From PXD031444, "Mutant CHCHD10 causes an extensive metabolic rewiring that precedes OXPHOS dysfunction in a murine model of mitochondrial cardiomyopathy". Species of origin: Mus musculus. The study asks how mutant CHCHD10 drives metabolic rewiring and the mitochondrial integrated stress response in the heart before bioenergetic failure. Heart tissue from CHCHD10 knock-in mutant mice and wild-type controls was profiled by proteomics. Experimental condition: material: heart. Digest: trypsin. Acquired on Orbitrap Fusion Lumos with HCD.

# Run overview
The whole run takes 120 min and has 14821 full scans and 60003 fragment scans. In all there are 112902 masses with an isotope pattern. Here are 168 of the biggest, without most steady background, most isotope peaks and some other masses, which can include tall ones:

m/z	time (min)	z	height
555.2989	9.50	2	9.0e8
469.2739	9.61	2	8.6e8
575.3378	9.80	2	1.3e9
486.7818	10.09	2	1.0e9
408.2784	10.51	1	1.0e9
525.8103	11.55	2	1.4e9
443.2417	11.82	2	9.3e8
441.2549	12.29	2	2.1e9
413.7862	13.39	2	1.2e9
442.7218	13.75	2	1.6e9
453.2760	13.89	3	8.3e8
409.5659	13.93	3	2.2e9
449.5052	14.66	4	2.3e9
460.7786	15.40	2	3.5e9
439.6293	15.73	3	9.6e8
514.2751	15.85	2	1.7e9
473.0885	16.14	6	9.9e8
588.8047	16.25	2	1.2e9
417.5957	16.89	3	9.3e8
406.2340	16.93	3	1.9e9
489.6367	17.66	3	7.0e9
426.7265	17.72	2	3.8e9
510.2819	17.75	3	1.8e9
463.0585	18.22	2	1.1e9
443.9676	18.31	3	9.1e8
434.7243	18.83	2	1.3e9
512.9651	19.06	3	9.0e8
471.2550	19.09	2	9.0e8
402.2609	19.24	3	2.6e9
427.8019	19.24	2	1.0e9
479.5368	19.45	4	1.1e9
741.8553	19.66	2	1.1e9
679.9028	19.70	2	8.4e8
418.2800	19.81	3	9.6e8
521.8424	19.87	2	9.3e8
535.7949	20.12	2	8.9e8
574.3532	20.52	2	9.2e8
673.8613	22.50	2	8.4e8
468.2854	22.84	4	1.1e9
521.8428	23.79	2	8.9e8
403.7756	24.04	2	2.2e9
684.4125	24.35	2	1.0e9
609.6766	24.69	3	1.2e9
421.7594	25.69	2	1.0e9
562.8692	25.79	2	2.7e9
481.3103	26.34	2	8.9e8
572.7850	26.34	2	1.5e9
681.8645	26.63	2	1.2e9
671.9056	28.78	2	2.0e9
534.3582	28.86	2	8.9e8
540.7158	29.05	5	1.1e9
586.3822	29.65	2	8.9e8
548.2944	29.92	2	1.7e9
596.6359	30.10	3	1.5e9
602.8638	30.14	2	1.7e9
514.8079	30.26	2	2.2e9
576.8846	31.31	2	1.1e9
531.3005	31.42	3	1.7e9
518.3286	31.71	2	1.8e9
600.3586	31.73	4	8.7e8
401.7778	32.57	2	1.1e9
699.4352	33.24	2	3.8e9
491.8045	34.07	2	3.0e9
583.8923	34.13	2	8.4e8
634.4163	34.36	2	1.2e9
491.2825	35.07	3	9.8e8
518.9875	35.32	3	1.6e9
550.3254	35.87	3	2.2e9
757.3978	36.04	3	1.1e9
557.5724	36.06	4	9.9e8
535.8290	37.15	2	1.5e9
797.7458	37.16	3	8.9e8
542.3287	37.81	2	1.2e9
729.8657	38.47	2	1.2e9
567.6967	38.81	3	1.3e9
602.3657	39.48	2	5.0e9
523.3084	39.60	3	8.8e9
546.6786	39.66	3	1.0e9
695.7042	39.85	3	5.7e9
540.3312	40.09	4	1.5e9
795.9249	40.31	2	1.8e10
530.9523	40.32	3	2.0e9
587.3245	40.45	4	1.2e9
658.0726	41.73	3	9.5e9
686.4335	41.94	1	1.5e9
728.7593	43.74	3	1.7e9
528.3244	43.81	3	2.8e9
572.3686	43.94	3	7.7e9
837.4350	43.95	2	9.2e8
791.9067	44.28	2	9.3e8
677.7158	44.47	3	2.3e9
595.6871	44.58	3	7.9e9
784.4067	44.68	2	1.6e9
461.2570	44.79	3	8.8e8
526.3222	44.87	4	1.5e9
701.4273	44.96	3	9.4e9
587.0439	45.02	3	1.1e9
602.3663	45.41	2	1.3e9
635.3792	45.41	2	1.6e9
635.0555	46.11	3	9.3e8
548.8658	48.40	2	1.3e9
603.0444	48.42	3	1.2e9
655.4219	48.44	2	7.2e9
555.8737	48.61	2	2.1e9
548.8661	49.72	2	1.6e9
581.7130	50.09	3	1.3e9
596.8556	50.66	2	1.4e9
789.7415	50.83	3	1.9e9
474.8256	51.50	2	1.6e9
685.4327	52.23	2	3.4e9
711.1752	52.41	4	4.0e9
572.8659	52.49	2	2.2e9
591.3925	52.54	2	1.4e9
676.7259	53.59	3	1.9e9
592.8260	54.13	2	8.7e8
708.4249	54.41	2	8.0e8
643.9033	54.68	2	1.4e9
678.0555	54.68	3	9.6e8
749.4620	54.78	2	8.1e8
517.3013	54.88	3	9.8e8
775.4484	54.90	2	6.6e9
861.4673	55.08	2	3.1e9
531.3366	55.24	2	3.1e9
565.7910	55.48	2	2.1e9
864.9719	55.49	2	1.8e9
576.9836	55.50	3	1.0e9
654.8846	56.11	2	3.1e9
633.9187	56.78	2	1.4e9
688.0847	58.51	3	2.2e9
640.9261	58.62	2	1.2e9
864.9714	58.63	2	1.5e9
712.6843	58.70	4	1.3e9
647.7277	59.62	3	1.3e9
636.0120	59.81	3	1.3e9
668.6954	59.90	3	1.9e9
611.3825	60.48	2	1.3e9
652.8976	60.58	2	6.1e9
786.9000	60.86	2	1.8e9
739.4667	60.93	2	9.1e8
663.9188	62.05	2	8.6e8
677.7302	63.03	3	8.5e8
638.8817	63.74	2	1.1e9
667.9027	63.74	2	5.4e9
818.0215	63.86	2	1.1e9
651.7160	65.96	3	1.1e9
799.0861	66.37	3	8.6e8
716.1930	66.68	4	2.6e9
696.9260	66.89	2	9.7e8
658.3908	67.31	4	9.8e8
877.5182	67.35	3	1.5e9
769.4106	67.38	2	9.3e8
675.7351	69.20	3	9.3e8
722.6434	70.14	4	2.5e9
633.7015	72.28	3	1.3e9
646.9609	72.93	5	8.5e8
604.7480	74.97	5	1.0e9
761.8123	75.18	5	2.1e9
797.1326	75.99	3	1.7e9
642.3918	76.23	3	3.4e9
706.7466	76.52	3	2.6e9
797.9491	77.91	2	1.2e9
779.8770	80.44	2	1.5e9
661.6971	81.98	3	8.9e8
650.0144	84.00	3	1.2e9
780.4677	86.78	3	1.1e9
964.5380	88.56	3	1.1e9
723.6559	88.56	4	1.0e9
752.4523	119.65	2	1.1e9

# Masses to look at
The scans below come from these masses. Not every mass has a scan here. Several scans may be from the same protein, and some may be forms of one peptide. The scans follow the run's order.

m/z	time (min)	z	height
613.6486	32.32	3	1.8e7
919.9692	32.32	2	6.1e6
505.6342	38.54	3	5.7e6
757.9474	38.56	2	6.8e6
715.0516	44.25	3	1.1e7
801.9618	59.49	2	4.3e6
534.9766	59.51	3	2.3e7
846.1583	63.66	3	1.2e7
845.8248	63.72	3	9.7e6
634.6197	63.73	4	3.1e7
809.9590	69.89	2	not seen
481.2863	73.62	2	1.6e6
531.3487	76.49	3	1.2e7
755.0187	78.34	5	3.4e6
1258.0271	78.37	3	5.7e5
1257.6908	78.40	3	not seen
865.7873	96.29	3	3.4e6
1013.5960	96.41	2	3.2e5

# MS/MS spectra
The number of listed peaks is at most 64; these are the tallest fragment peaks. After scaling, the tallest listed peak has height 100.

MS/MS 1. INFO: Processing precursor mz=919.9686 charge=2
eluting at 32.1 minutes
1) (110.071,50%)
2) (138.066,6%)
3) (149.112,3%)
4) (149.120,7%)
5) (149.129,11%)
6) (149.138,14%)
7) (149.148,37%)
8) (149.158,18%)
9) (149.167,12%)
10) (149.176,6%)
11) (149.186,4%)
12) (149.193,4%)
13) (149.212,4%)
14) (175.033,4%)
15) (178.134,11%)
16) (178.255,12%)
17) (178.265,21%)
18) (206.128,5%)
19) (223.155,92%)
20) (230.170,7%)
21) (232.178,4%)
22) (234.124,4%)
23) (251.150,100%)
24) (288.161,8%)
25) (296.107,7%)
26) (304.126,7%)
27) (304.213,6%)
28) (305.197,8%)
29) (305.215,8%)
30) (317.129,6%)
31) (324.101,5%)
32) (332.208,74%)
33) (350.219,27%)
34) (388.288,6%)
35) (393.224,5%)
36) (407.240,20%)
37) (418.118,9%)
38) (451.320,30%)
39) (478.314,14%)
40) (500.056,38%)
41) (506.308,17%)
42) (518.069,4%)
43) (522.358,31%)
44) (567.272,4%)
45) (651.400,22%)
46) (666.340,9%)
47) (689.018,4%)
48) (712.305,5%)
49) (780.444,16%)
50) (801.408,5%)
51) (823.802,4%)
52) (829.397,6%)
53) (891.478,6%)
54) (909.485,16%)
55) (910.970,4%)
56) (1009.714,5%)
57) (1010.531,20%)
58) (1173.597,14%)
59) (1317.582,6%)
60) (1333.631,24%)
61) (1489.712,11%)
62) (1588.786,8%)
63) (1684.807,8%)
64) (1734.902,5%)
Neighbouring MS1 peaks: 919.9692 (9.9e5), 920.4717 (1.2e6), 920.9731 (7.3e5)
Sequence: HLVGVC[Carbamidomethyl]YTEEEAK[TMTpro], 99%
Protein: Cytochrome c1, heme protein, mitochondrial (Cyc1, Q9D0M3)
Fragment assignments: 251.15 = b2 | 223.16 = a2 | 332.21 = b3-H2O | 110.07 = imm. H | 522.36 = y2 | 451.32 = y1 | 350.22 = b3 | 1333.63 = y8 | 651.40 = y3 | 1010.53 = y6 | 407.24 = b4 | 506.31 = b5 | 780.44 = y4 | 909.49 = y5 | 1173.60 = y7 | 478.31 = a5 | 1489.71 = y10 | 666.34 = b6 | 305.22 = intact tag | 1588.79 = y11 | 296.11 = C[Carbamidomethyl]Y-CO internal | 891.48 = y5-H2O | 829.40 = b7 | 317.13 = GVC[Carbamidomethyl] internal | 1317.58 = b11 | 324.10 = C[Carbamidomethyl]Y internal | 801.41 = a7 | 910.97 = parent-H2O++

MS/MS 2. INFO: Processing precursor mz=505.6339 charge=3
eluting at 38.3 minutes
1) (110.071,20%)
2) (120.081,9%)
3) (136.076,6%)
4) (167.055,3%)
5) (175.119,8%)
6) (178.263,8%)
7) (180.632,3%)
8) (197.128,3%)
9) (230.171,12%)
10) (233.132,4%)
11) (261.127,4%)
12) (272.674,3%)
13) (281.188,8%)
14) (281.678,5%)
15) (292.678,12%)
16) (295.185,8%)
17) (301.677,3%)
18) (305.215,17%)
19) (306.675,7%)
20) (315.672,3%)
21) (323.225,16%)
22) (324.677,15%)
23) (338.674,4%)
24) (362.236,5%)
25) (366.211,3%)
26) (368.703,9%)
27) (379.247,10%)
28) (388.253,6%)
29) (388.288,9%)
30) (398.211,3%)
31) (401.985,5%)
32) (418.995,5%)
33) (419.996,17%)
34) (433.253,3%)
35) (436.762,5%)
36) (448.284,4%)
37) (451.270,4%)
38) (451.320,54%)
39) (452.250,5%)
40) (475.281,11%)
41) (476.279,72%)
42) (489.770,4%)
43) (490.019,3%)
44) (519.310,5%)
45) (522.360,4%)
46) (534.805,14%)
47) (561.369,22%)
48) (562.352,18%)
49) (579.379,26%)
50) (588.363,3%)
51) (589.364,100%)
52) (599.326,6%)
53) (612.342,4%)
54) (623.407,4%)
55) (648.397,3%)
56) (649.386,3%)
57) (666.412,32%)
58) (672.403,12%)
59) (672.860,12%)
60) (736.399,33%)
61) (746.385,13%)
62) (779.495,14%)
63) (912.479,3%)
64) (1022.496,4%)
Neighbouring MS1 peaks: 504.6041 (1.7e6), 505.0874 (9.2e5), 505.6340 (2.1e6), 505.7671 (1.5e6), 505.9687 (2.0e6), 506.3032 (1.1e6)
Sequence: [TMTpro]-GNIM[Oxidation]LSQK[TMTpro], 99%
Protein: Peroxisomal multifunctional enzyme type 2 (Hsd17b4, P51660)
Fragment assignments: 589.36 = b3 | 476.28 = b2 | 451.32 = y1 | 736.40 = b4 | 666.41 = y3 | 579.38 = y2 | 561.37 = a3 | 562.35 = y2-NH3 | 305.22 = intact tag | 779.50 = y4 | 672.40 = b4-CH4SO | 362.24 = b1 | 281.68 = y2-NH3++ | 261.13 = IM[Oxidation] internal | 233.13 = IM[Oxidation]-CO internal | 448.28 = a2 | 648.40 = y3-H2O | 649.39 = y3-NH3

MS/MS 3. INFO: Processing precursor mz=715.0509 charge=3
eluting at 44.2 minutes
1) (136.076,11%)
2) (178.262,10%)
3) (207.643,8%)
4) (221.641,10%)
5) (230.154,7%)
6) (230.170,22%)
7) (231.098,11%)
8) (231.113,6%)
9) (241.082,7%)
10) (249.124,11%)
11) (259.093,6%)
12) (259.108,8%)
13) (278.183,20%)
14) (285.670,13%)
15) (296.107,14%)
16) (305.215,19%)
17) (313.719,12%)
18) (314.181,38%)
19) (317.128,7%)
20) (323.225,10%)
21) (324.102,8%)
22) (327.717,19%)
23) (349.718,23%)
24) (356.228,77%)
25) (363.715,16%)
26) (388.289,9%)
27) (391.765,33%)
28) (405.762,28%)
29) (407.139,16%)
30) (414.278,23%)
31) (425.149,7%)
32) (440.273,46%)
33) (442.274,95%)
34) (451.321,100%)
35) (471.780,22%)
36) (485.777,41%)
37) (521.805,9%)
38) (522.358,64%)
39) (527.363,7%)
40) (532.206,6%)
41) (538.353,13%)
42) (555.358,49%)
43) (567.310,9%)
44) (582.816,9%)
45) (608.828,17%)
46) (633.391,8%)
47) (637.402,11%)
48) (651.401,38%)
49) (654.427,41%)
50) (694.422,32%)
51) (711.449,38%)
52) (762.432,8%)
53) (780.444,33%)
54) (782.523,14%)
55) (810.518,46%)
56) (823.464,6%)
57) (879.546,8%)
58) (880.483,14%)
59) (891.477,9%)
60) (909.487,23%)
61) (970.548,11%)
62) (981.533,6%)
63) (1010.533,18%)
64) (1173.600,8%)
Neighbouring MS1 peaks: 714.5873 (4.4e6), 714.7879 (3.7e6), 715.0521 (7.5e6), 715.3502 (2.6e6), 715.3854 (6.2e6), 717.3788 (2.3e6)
Against scan 1, this peptide measures about 304.21 Da heavier. The peaks in common include scan 1's y1, y2, y3, y4, y5, y6 and y7. Shifted by that mass: that scan's b2 to 555.36, b3 to 654.43, b4 to 711.45, b5 to 810.52, b6 to 970.55.
Sequence: [TMTpro]-HLVGVC[Carbamidomethyl]YTEEEAK[TMTpro], 99%
Protein: Cytochrome c1, heme protein, mitochondrial (Cyc1, Q9D0M3)
Fragment assignments: 451.32 = y1 | 442.27 = b1 | 356.23 = b4++ | 522.36 = y2 | 555.36 = b2 | 810.52 = b5 | 654.43 = b3 | 485.78 = b6++ | 651.40 = y3 | 711.45 = b4 | 780.44 = y4 | 405.76 = b5++ | 414.28 = a1 | 909.49 = y5 | 278.18 = b2++ | 327.72 = b3++ | 305.22 = intact tag | 1010.53 = y6 | 608.83 = b8-H2O++ | 407.14 = C[Carbamidomethyl]YT-H2O internal | 782.52 = a5 | 296.11 = C[Carbamidomethyl]Y-CO internal | 136.08 = imm. Y | 970.55 = b6 | 231.10 = TE internal | 221.64 = b1++ | 891.48 = y5-H2O | 567.31 = b7++ | 762.43 = y4-H2O | 324.10 = C[Carbamidomethyl]Y internal | 1173.60 = y7 | 633.39 = y3-H2O | 317.13 = GVC[Carbamidomethyl] internal | 527.36 = a2 | 241.08 = EE-H2O internal | 425.15 = C[Carbamidomethyl]YT internal | 259.09 = EE internal

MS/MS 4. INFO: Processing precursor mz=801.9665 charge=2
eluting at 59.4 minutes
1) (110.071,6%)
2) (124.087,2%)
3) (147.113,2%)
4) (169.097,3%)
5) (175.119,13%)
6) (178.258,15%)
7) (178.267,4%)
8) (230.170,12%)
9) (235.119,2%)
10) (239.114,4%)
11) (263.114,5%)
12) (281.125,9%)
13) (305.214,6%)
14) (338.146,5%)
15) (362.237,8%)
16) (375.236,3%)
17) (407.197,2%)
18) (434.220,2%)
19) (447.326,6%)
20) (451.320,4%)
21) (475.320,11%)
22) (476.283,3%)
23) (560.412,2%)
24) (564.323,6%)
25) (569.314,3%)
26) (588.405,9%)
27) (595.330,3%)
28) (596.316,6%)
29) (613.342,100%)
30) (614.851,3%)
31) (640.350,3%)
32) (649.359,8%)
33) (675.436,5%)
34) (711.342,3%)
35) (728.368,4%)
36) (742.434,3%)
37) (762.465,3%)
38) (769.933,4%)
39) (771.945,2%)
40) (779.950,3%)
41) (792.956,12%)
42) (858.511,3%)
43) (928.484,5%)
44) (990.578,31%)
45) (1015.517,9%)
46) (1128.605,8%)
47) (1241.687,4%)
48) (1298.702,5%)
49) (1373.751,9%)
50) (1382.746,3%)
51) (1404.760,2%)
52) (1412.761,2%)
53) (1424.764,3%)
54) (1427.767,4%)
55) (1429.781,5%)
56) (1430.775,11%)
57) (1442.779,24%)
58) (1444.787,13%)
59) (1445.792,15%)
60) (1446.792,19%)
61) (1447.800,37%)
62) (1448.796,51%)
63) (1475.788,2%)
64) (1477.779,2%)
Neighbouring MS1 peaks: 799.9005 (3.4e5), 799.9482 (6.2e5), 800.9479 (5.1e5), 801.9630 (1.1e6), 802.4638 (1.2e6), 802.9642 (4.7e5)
Sequence: [TMTpro]-GLLSSLDHTSIR, 90%
Protein: Cytochrome c1, heme protein, mitochondrial (Cyc1, Q9D0M3)
Fragment assignments: 613.34 = y5 | 990.58 = b7 | 175.12 = y1 | 792.96 = parent-H2O++ | 475.32 = b2 | 588.41 = b3 | 1015.52 = y9 | 362.24 = b1 | 1128.61 = y10 | 649.36 = b10-H2O++ | 564.32 = b8++ | 447.33 = a2 | 110.07 = imm. H | 596.32 = y5-NH3 | 305.21 = intact tag | 675.44 = b4 | 928.48 = y8 | 1241.69 = y11 | 728.37 = y6 | 239.11 = HT internal | 711.34 = y6-NH3 | 595.33 = y5-H2O | 375.24 = y3 | 762.47 = b5 | 614.85 = b9++ | 476.28 = y4 | 560.41 = a3

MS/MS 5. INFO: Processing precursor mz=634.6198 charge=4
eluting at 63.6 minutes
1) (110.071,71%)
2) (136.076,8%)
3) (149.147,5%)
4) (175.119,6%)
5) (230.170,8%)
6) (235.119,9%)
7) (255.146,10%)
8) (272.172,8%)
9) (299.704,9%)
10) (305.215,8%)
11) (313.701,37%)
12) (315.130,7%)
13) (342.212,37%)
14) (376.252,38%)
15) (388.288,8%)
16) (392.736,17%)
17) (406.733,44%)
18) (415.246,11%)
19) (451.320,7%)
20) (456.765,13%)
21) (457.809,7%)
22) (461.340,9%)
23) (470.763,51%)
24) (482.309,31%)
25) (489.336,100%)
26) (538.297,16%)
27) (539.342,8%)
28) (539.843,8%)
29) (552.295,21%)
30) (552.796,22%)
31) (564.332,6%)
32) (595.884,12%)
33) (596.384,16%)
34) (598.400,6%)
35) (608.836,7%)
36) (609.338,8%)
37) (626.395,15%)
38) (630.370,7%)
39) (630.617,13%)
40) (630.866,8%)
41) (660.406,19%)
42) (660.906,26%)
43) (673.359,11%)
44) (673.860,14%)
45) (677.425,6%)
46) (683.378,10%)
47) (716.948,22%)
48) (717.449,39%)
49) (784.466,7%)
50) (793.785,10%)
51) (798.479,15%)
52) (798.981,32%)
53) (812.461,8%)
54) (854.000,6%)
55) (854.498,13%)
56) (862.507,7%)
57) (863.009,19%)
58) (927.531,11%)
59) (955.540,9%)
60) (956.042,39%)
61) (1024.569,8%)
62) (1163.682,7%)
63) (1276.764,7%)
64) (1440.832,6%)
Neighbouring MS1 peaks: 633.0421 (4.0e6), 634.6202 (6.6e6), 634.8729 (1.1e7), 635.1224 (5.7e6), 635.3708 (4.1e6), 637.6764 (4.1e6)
Sequence: [TMTpro]-ALHGEQYLELYK[TMTpro]PLPR, 99%
Protein: Peroxisomal multifunctional enzyme type 2 (Hsd17b4, P51660)
Fragment assignments: 489.34 = b2 | 110.07 = imm. H | 470.76 = b6++ | 406.73 = b5++ | 376.25 = b1 | 342.21 = b4++ | 313.70 = b3++ | 482.31 = y4 | 660.91 = y8++ isotope | 716.95 = y9++ | 552.80 = b7++ isotope | 552.30 = b7++ | 660.41 = y8++ | 596.38 = y7++ isotope | 626.40 = b3 | 798.48 = y10++ | 673.86 = b9++ isotope | 630.62 = parent-NH3++++ isotope | 595.88 = y7++ | 673.36 = b9++ | 255.15 = y2-NH3 | 955.54 = y13++ | 461.34 = a2 | 305.22 = intact tag | 539.84 = y6++ isotope | 812.46 = b5 | 539.34 = y6++ | 272.17 = y2 | 136.08 = imm. Y | 609.34 = b8++ isotope | 630.87 = parent-NH3++++ 2nd isotope | 862.51 = y11++ | 784.47 = a5 | 315.13 = GEQ internal | 630.37 = parent-NH3++++ | 608.84 = b8++ | 457.81 = y5++ | 598.40 = a3 | 854.00 = y11-NH3++ | 175.12 = y1

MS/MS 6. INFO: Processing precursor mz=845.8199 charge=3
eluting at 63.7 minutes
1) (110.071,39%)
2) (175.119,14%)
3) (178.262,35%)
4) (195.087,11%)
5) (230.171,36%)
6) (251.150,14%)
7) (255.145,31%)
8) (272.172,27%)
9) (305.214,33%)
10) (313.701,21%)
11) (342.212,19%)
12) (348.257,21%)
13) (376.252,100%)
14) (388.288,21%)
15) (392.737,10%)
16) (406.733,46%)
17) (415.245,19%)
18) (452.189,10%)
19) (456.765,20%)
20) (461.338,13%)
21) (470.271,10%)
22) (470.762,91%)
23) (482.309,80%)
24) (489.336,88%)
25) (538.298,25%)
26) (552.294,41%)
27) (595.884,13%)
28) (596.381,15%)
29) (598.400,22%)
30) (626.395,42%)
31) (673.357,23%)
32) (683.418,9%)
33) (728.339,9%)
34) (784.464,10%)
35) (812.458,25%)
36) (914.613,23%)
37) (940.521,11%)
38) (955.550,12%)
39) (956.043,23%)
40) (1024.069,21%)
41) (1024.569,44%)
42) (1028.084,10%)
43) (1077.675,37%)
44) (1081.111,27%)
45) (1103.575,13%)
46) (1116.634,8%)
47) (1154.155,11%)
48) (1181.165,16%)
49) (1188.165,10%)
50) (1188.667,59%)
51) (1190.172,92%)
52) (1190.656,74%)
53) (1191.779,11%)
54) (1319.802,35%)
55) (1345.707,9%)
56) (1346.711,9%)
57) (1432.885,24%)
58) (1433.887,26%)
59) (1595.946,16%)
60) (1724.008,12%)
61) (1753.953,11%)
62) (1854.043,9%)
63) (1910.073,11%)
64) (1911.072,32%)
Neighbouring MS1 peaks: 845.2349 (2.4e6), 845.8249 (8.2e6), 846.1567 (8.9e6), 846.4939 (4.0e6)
The same neutral mass as scan 5, at another charge and at about the same time. Shared peaks include scan 5's b5++, b6++, b7++, b9++, y1, y2, y4 and y7++.
Sequence: [TMTpro]-ALHGEQYLELYK[TMTpro]PLPR, 90%
Protein: Peroxisomal multifunctional enzyme type 2 (Hsd17b4, P51660)
Fragment assignments: 376.25 = b1 | 470.76 = b6++ | 489.34 = b2 | 482.31 = y4 | 406.73 = b5++ | 1024.57 = y14++ isotope | 626.40 = b3 | 552.29 = b7++ | 110.07 = imm. H | 1077.68 = y6 | 1319.80 = y8 | 305.21 = intact tag | 255.15 = y2-NH3 | 272.17 = y2 | 1433.89 = y9 isotope | 812.46 = b5 | 1432.89 = y9 | 914.61 = y5 | 673.36 = b9++ | 598.40 = a3 | 348.26 = a1 | 1024.07 = y14++ | 313.70 = b3++ | 342.21 = b4++ | 1595.95 = y10 | 596.38 = y7++ isotope | 175.12 = y1 | 251.15 = LH internal | 461.34 = a2 | 1103.58 = b7 | 595.88 = y7++ | 1724.01 = y11 | 940.52 = b6 | 195.09 = HG internal | 1910.07 = y13 | 452.19 = HGEQ internal | 784.46 = a5 | 683.42 = b4 | 1346.71 = b9 isotope | 1345.71 = b9

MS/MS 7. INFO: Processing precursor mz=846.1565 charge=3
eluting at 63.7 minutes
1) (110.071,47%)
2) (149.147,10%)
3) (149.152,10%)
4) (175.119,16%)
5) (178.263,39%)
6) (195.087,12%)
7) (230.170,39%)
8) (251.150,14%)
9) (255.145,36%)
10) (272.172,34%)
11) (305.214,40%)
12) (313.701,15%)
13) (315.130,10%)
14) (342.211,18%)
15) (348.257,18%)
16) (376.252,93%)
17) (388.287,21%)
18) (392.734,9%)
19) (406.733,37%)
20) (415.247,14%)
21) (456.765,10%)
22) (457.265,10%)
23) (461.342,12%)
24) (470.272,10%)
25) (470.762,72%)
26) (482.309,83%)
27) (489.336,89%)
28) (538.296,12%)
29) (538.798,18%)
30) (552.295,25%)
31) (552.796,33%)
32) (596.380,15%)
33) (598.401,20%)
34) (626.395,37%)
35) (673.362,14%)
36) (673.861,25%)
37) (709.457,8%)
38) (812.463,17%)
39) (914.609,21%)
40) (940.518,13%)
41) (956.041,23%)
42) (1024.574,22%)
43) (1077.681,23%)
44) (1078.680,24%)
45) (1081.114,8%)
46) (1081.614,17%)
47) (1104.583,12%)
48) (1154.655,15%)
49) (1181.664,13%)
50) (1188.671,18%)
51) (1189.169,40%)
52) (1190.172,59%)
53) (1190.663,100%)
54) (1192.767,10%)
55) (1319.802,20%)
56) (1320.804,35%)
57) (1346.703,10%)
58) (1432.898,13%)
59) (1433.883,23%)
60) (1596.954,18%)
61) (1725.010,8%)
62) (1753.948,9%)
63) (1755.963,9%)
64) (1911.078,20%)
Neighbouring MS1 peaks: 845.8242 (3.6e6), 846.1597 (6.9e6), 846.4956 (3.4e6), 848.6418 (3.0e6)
Sequence: no confident match

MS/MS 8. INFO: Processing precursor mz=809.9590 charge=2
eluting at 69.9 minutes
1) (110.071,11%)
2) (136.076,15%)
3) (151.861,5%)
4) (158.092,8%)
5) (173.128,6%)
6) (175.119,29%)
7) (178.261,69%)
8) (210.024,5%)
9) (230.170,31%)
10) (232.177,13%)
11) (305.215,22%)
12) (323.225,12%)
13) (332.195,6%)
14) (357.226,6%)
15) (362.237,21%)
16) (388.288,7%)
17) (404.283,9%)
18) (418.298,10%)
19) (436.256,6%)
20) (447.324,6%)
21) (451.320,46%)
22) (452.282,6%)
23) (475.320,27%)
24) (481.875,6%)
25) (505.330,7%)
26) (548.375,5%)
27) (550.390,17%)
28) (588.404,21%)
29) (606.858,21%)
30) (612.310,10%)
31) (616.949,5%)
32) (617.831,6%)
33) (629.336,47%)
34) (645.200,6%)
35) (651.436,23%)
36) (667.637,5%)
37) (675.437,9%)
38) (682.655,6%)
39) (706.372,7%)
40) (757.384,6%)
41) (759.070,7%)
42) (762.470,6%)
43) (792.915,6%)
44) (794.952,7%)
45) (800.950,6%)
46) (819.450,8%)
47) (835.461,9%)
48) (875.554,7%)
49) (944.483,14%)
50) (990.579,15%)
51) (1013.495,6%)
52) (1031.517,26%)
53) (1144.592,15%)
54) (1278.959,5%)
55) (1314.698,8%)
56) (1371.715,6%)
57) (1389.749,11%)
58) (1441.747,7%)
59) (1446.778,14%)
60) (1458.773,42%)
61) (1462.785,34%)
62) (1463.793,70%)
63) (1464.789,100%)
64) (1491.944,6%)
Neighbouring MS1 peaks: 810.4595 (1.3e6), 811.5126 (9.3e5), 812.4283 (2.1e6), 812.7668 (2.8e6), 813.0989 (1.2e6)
Relative to scan 4, this peptide measures about 15.98 Da heavier. Recurring here: that scan's b1, b2, b3, b4, b5, b7 and y1. Shifted by that mass: scan 4's y5 to 629.34, y8 to 944.48, y9 to 1031.52, y10 to 1144.59.
Sequence: [TMTpro]-GLLSSLDH[Oxidation]TSIR, 70% or anything else, 30%
Protein: Cytochrome c1, heme protein, mitochondrial (Cyc1, Q9D0M3), if the peptide is right
Fragment assignments: 629.34 = y5 | 175.12 = y1 | 475.32 = b2 | 1031.52 = y9 | 305.22 = intact tag | 588.40 = b3 | 362.24 = b1 | 1144.59 = y10 | 990.58 = b7 | 944.48 = y8 | 110.07 = imm. H | 612.31 = y5-NH3 | 675.44 = b4 | 158.09 = y1-NH3 | 875.55 = b6 | 1013.50 = y9-H2O | 357.23 = y3-H2O | 800.95 = parent-H2O++ | 762.47 = b5 | 447.32 = a2

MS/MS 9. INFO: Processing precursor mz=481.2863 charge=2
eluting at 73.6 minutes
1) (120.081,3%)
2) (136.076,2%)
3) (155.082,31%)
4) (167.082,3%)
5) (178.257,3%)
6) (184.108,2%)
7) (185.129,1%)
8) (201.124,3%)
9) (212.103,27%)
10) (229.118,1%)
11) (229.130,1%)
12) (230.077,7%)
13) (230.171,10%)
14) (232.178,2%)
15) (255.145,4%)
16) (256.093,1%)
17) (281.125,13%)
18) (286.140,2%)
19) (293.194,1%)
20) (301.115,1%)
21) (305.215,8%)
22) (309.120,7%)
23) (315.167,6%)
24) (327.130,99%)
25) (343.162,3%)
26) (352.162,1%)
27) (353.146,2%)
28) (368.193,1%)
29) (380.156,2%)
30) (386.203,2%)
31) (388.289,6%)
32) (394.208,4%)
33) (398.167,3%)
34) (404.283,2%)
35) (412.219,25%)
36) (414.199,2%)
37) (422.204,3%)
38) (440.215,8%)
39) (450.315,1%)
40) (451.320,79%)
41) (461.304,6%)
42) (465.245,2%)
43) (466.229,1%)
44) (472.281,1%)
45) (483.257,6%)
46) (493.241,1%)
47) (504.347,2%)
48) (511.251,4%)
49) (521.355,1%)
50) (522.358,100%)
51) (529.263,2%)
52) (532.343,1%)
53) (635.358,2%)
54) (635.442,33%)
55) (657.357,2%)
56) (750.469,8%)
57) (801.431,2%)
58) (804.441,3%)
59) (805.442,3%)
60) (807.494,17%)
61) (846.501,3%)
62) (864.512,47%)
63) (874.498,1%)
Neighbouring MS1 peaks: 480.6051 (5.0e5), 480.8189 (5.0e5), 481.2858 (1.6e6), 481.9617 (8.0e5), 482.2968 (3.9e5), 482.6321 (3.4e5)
Sequence: GDPGLAK[TMTpro], 40% or GPDGLAK[TMTpro], 20% or anything else, 40%
The order of two neighbouring residues is in doubt.
Protein: Ubiquitin-like modifier-activating enzyme ATG7 (Atg7, Q9D906), if the peptide is right
Fragment assignments, taking the likeliest candidate: 522.36 = y2 | 327.13 = b4 | 451.32 = y1 | 635.44 = y3 | 155.08 = PG internal | 412.22 = a5 | 440.22 = b5 | 305.22 = intact tag | 309.12 = b4-H2O | 483.26 = a6 | 511.25 = b6 | 422.20 = b5-H2O | 504.35 = y2-H2O | 472.28 = parent-H2O++ | 493.24 = b6-H2O | 185.13 = LA internal

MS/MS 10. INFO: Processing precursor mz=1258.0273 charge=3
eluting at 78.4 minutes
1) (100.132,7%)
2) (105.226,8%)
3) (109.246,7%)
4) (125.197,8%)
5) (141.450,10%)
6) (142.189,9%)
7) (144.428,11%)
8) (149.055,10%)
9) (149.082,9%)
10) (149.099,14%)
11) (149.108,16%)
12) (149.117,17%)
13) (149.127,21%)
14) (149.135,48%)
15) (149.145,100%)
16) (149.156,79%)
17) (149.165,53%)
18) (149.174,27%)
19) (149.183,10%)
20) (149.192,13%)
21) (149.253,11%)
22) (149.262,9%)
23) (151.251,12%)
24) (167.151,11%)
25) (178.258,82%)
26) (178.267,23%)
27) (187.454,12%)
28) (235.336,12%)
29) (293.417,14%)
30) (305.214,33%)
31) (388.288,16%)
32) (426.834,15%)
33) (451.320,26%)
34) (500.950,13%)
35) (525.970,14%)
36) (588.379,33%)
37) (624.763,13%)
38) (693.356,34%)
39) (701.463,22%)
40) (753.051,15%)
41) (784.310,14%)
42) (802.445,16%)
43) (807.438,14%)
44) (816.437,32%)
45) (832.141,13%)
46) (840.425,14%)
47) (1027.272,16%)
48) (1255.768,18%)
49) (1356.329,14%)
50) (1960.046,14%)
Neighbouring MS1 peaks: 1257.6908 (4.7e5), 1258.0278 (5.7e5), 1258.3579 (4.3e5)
Sequence: [TMTpro]-IC[Carbamidomethyl]DFSNASK[TMTpro]PQTIQESTGGIVEVLHK[TMTpro] isolated at M+1, 90%
Protein: Peroxisomal multifunctional enzyme type 2 (Hsd17b4, P51660)
Fragment assignments: 693.36 = b3 | 588.38 = y2 | 305.21 = intact tag | 816.44 = b9++ | 451.32 = y1 | 701.46 = y3 | 1255.77 = y9 | 840.43 = b4 | 807.44 = b9-H2O++

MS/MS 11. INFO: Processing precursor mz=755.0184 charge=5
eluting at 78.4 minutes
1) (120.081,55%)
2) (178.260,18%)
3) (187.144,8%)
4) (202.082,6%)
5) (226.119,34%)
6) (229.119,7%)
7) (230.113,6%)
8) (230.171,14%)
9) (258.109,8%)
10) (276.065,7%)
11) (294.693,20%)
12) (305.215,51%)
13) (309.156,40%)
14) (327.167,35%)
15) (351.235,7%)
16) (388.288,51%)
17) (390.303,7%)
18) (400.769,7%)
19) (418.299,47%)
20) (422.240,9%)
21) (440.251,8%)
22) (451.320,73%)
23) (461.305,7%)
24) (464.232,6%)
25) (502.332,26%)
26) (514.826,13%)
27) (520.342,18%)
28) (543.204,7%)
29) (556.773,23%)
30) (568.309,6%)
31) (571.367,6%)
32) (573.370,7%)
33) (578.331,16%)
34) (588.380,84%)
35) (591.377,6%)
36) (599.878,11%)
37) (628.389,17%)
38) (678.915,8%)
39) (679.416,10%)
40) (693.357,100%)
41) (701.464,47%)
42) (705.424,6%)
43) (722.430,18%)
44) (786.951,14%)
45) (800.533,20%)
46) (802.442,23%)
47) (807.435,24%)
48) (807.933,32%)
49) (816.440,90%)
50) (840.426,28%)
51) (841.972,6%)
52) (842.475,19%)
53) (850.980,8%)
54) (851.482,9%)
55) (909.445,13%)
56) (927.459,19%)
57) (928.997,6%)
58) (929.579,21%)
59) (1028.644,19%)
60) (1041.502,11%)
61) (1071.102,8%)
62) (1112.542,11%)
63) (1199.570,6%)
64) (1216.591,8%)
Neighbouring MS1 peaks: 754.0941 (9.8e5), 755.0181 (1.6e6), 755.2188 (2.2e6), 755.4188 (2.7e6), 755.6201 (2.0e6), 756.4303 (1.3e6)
Sequence: [TMTpro]-IC[Carbamidomethyl]DFSNASK[TMTpro]PQTIQESTGGIVEVLHK[TMTpro], 99%
Protein: Peroxisomal multifunctional enzyme type 2 (Hsd17b4, P51660)
Fragment assignments: 693.36 = b3 | 816.44 = b9++ | 588.38 = y2 | 451.32 = y1 | 120.08 = imm. F | 305.22 = intact tag | 701.46 = y3 | 418.30 = b1 | 309.16 = PQT-H2O internal | 327.17 = PQT internal | 226.12 = PQ internal | 807.93 = b9-NH3++ | 840.43 = b4 | 502.33 = SK[TMTpro]-H2O internal | 807.44 = b9-H2O++ | 929.58 = y5 | 800.53 = y4 | 294.69 = y2++ | 1028.64 = y6 | 927.46 = b5 | 722.43 = y11++ | 520.34 = SK[TMTpro] internal | 628.39 = y9++ | 578.33 = b2 | 786.95 = y12++ | 514.83 = y6++ | 909.45 = b5-H2O | 1041.50 = b6 | 599.88 = y8++ | 1112.54 = b7 | 679.42 = y10++ isotope | 851.48 = y13++ isotope | 258.11 = QE internal | 678.92 = y10++ | 440.25 = PQTI internal | 850.98 = y13++ | 400.77 = y4++ | 573.37 = ASK[TMTpro]-H2O internal | 390.30 = a1 | 229.12 = VE internal | 276.07 = C[Carbamidomethyl]D internal | 351.24 = y3++ | 929.00 = b11++ | 705.42 = NASK[TMTpro] internal | 1199.57 = b8 | 568.31 = PQTIQ internal | 841.97 = y13-H2O++ | 571.37 = y7++ | 230.11 = QT internal | 202.08 = SN internal | 591.38 = ASK[TMTpro] internal

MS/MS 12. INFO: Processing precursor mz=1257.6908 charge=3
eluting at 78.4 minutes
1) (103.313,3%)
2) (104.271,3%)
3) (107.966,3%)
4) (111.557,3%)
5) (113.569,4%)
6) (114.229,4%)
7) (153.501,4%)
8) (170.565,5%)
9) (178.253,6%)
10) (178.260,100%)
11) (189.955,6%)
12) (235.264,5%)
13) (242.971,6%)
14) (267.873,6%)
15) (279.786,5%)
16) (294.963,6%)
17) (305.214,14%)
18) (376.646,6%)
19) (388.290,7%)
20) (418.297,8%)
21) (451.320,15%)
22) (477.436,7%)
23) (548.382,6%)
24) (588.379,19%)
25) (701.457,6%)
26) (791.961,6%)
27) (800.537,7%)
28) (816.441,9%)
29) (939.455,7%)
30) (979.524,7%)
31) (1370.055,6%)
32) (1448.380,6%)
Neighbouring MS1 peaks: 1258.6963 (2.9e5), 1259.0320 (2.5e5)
The same neutral mass as scan 11, at another charge and at about the same time. The peaks in common include scan 11's b1, b9++, y1, y2, y3 and y4.
Sequence: [TMTpro]-IC[Carbamidomethyl]DFSNASK[TMTpro]PQTIQESTGGIVEVLHK[TMTpro], 90%
Protein: Peroxisomal multifunctional enzyme type 2 (Hsd17b4, P51660)
Fragment assignments: 588.38 = y2 | 451.32 = y1 | 305.21 = intact tag | 816.44 = b9++ | 418.30 = b1 | 800.54 = y4 | 979.52 = b12++ | 701.46 = y3

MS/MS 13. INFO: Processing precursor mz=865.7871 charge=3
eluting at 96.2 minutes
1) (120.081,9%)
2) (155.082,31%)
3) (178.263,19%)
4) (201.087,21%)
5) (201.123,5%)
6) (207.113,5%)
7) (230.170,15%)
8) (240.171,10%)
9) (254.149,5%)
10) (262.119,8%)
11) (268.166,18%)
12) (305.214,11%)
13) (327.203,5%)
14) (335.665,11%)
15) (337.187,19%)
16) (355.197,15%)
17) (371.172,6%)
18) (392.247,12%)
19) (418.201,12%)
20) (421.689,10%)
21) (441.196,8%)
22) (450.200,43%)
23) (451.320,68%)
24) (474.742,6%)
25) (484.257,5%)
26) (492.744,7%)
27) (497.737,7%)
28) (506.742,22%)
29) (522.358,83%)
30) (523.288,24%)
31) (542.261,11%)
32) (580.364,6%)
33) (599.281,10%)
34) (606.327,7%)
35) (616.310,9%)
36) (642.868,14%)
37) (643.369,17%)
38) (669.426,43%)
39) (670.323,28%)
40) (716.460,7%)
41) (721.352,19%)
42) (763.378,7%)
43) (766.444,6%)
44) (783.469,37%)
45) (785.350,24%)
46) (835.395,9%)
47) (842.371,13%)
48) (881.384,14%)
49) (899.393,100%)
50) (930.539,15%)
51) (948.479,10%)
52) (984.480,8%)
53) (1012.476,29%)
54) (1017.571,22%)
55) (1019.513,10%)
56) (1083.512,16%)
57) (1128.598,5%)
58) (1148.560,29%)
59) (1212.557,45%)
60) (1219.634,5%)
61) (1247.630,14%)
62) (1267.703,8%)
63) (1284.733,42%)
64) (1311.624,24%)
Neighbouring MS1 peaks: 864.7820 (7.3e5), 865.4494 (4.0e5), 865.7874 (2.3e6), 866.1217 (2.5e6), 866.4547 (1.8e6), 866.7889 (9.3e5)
Sequence: [TMTpro]-SMM[Oxidation]N[Deamidated]GGLAEVPGLSFNFAK[TMTpro], 95%
Protein: Peroxisomal multifunctional enzyme type 2 (Hsd17b4, P51660)
Fragment assignments: 899.39 = b6 | 522.36 = y2 | 451.32 = y1 | 1212.56 = b9 | 669.43 = y3 | 1284.73 = y9 | 783.47 = y4 | 155.08 = PG internal | 1012.48 = b7 | 1148.56 = b9-CH4SO | 670.32 = b3 | 1311.62 = b10 | 785.35 = b4 | 523.29 = b2 | 1017.57 = y6 | 201.09 = AE internal | 721.35 = b4-CH4SO | 268.17 = PGL internal | 643.37 = y9++ isotope | 1083.51 = b8 | 930.54 = y5 | 355.20 = PGLS internal | 642.87 = y9++ | 1247.63 = b10-CH4SO | 881.38 = b6-H2O | 842.37 = b5 | 392.25 = b1 | 305.21 = intact tag | 1019.51 = b8-CH4SO | 948.48 = b7-CH4SO | 120.08 = imm. F | 835.40 = b6-CH4SO | 616.31 = PGLSFN internal | 262.12 = FN internal | 1267.70 = y9-NH3 | 984.48 = a7 | 606.33 = b3-CH4SO | 766.44 = y4-NH3 | 201.12 = LS internal | 254.15 = VPG internal

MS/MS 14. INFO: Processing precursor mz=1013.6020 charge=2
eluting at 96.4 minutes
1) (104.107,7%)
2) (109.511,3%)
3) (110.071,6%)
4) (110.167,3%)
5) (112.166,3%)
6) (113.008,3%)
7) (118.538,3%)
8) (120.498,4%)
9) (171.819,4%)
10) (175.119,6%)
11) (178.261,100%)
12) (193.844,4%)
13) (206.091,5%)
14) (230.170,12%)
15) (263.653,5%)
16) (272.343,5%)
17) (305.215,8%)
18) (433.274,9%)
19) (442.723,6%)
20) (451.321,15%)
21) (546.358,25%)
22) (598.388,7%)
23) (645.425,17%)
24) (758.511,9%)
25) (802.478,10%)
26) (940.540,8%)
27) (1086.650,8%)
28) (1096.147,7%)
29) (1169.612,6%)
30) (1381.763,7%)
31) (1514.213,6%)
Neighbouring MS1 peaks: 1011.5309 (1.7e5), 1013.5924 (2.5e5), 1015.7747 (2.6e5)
Sequence: [TMTpro]-GALVIVNDLGGDFK[TMTpro], 99%
Protein: Peroxisomal multifunctional enzyme type 2 (Hsd17b4, P51660)
Fragment assignments: 546.36 = b3 | 645.43 = b4 | 451.32 = y1 | 433.27 = b2 | 758.51 = b5 | 940.54 = y6 | 1086.65 = b8 | 305.22 = intact tag | 1381.76 = y10 | 598.39 = y2 | 1169.61 = y8

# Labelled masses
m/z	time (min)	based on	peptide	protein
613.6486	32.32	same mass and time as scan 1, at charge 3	HLVGVC[Carbamidomethyl]YTEEEAK[TMTpro]	Cyc1
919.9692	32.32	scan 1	HLVGVC[Carbamidomethyl]YTEEEAK[TMTpro]	Cyc1
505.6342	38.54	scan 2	[TMTpro]-GNIM[Oxidation]LSQK[TMTpro]	Hsd17b4
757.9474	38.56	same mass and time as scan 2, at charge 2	[TMTpro]-GNIM[Oxidation]LSQK[TMTpro]	Hsd17b4
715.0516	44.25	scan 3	[TMTpro]-HLVGVC[Carbamidomethyl]YTEEEAK[TMTpro]	Cyc1
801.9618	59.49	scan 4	[TMTpro]-GLLSSLDHTSIR	Cyc1
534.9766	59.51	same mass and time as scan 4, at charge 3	[TMTpro]-GLLSSLDHTSIR	Cyc1
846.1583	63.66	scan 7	no label	-
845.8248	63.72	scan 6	[TMTpro]-ALHGEQYLELYK[TMTpro]PLPR	Hsd17b4
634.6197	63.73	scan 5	[TMTpro]-ALHGEQYLELYK[TMTpro]PLPR	Hsd17b4
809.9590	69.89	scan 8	[TMTpro]-GLLSSLDH[Oxidation]TSIR (uncertain)	Cyc1, if the peptide is right
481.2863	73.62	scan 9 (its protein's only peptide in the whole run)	GDPGLAK[TMTpro] (only a guess)	Atg7, if the peptide is right (rests on one peptide)
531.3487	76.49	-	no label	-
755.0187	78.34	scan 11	[TMTpro]-IC[Carbamidomethyl]DFSNASK[TMTpro]PQTIQESTGGIVEVLHK[TMTpro]	Hsd17b4
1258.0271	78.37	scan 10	[TMTpro]-IC[Carbamidomethyl]DFSNASK[TMTpro]PQTIQESTGGIVEVLHK[TMTpro] isolated at M+1	Hsd17b4
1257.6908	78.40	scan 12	[TMTpro]-IC[Carbamidomethyl]DFSNASK[TMTpro]PQTIQESTGGIVEVLHK[TMTpro]	Hsd17b4
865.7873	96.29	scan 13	[TMTpro]-SMM[Oxidation]N[Deamidated]GGLAEVPGLSFNFAK[TMTpro]	Hsd17b4
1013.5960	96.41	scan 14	[TMTpro]-GALVIVNDLGGDFK[TMTpro]	Hsd17b4

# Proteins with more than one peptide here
- Scans 1, 3 and 4: 2 peptides of Cytochrome c1, heme protein, mitochondrial (Cyc1, Q9D0M3). These scans cover residues 100-111 and 134-146 of its 325 residues. Scan 8 may belong here too.
- Scans 2, 5, 6, 10, 11, 12, 13 and 14: 5 peptides of Peroxisomal multifunctional enzyme type 2 (Hsd17b4, P51660). These scans cover residues 33-46, 276-301, 384-418 and 717-724 of its 735 residues.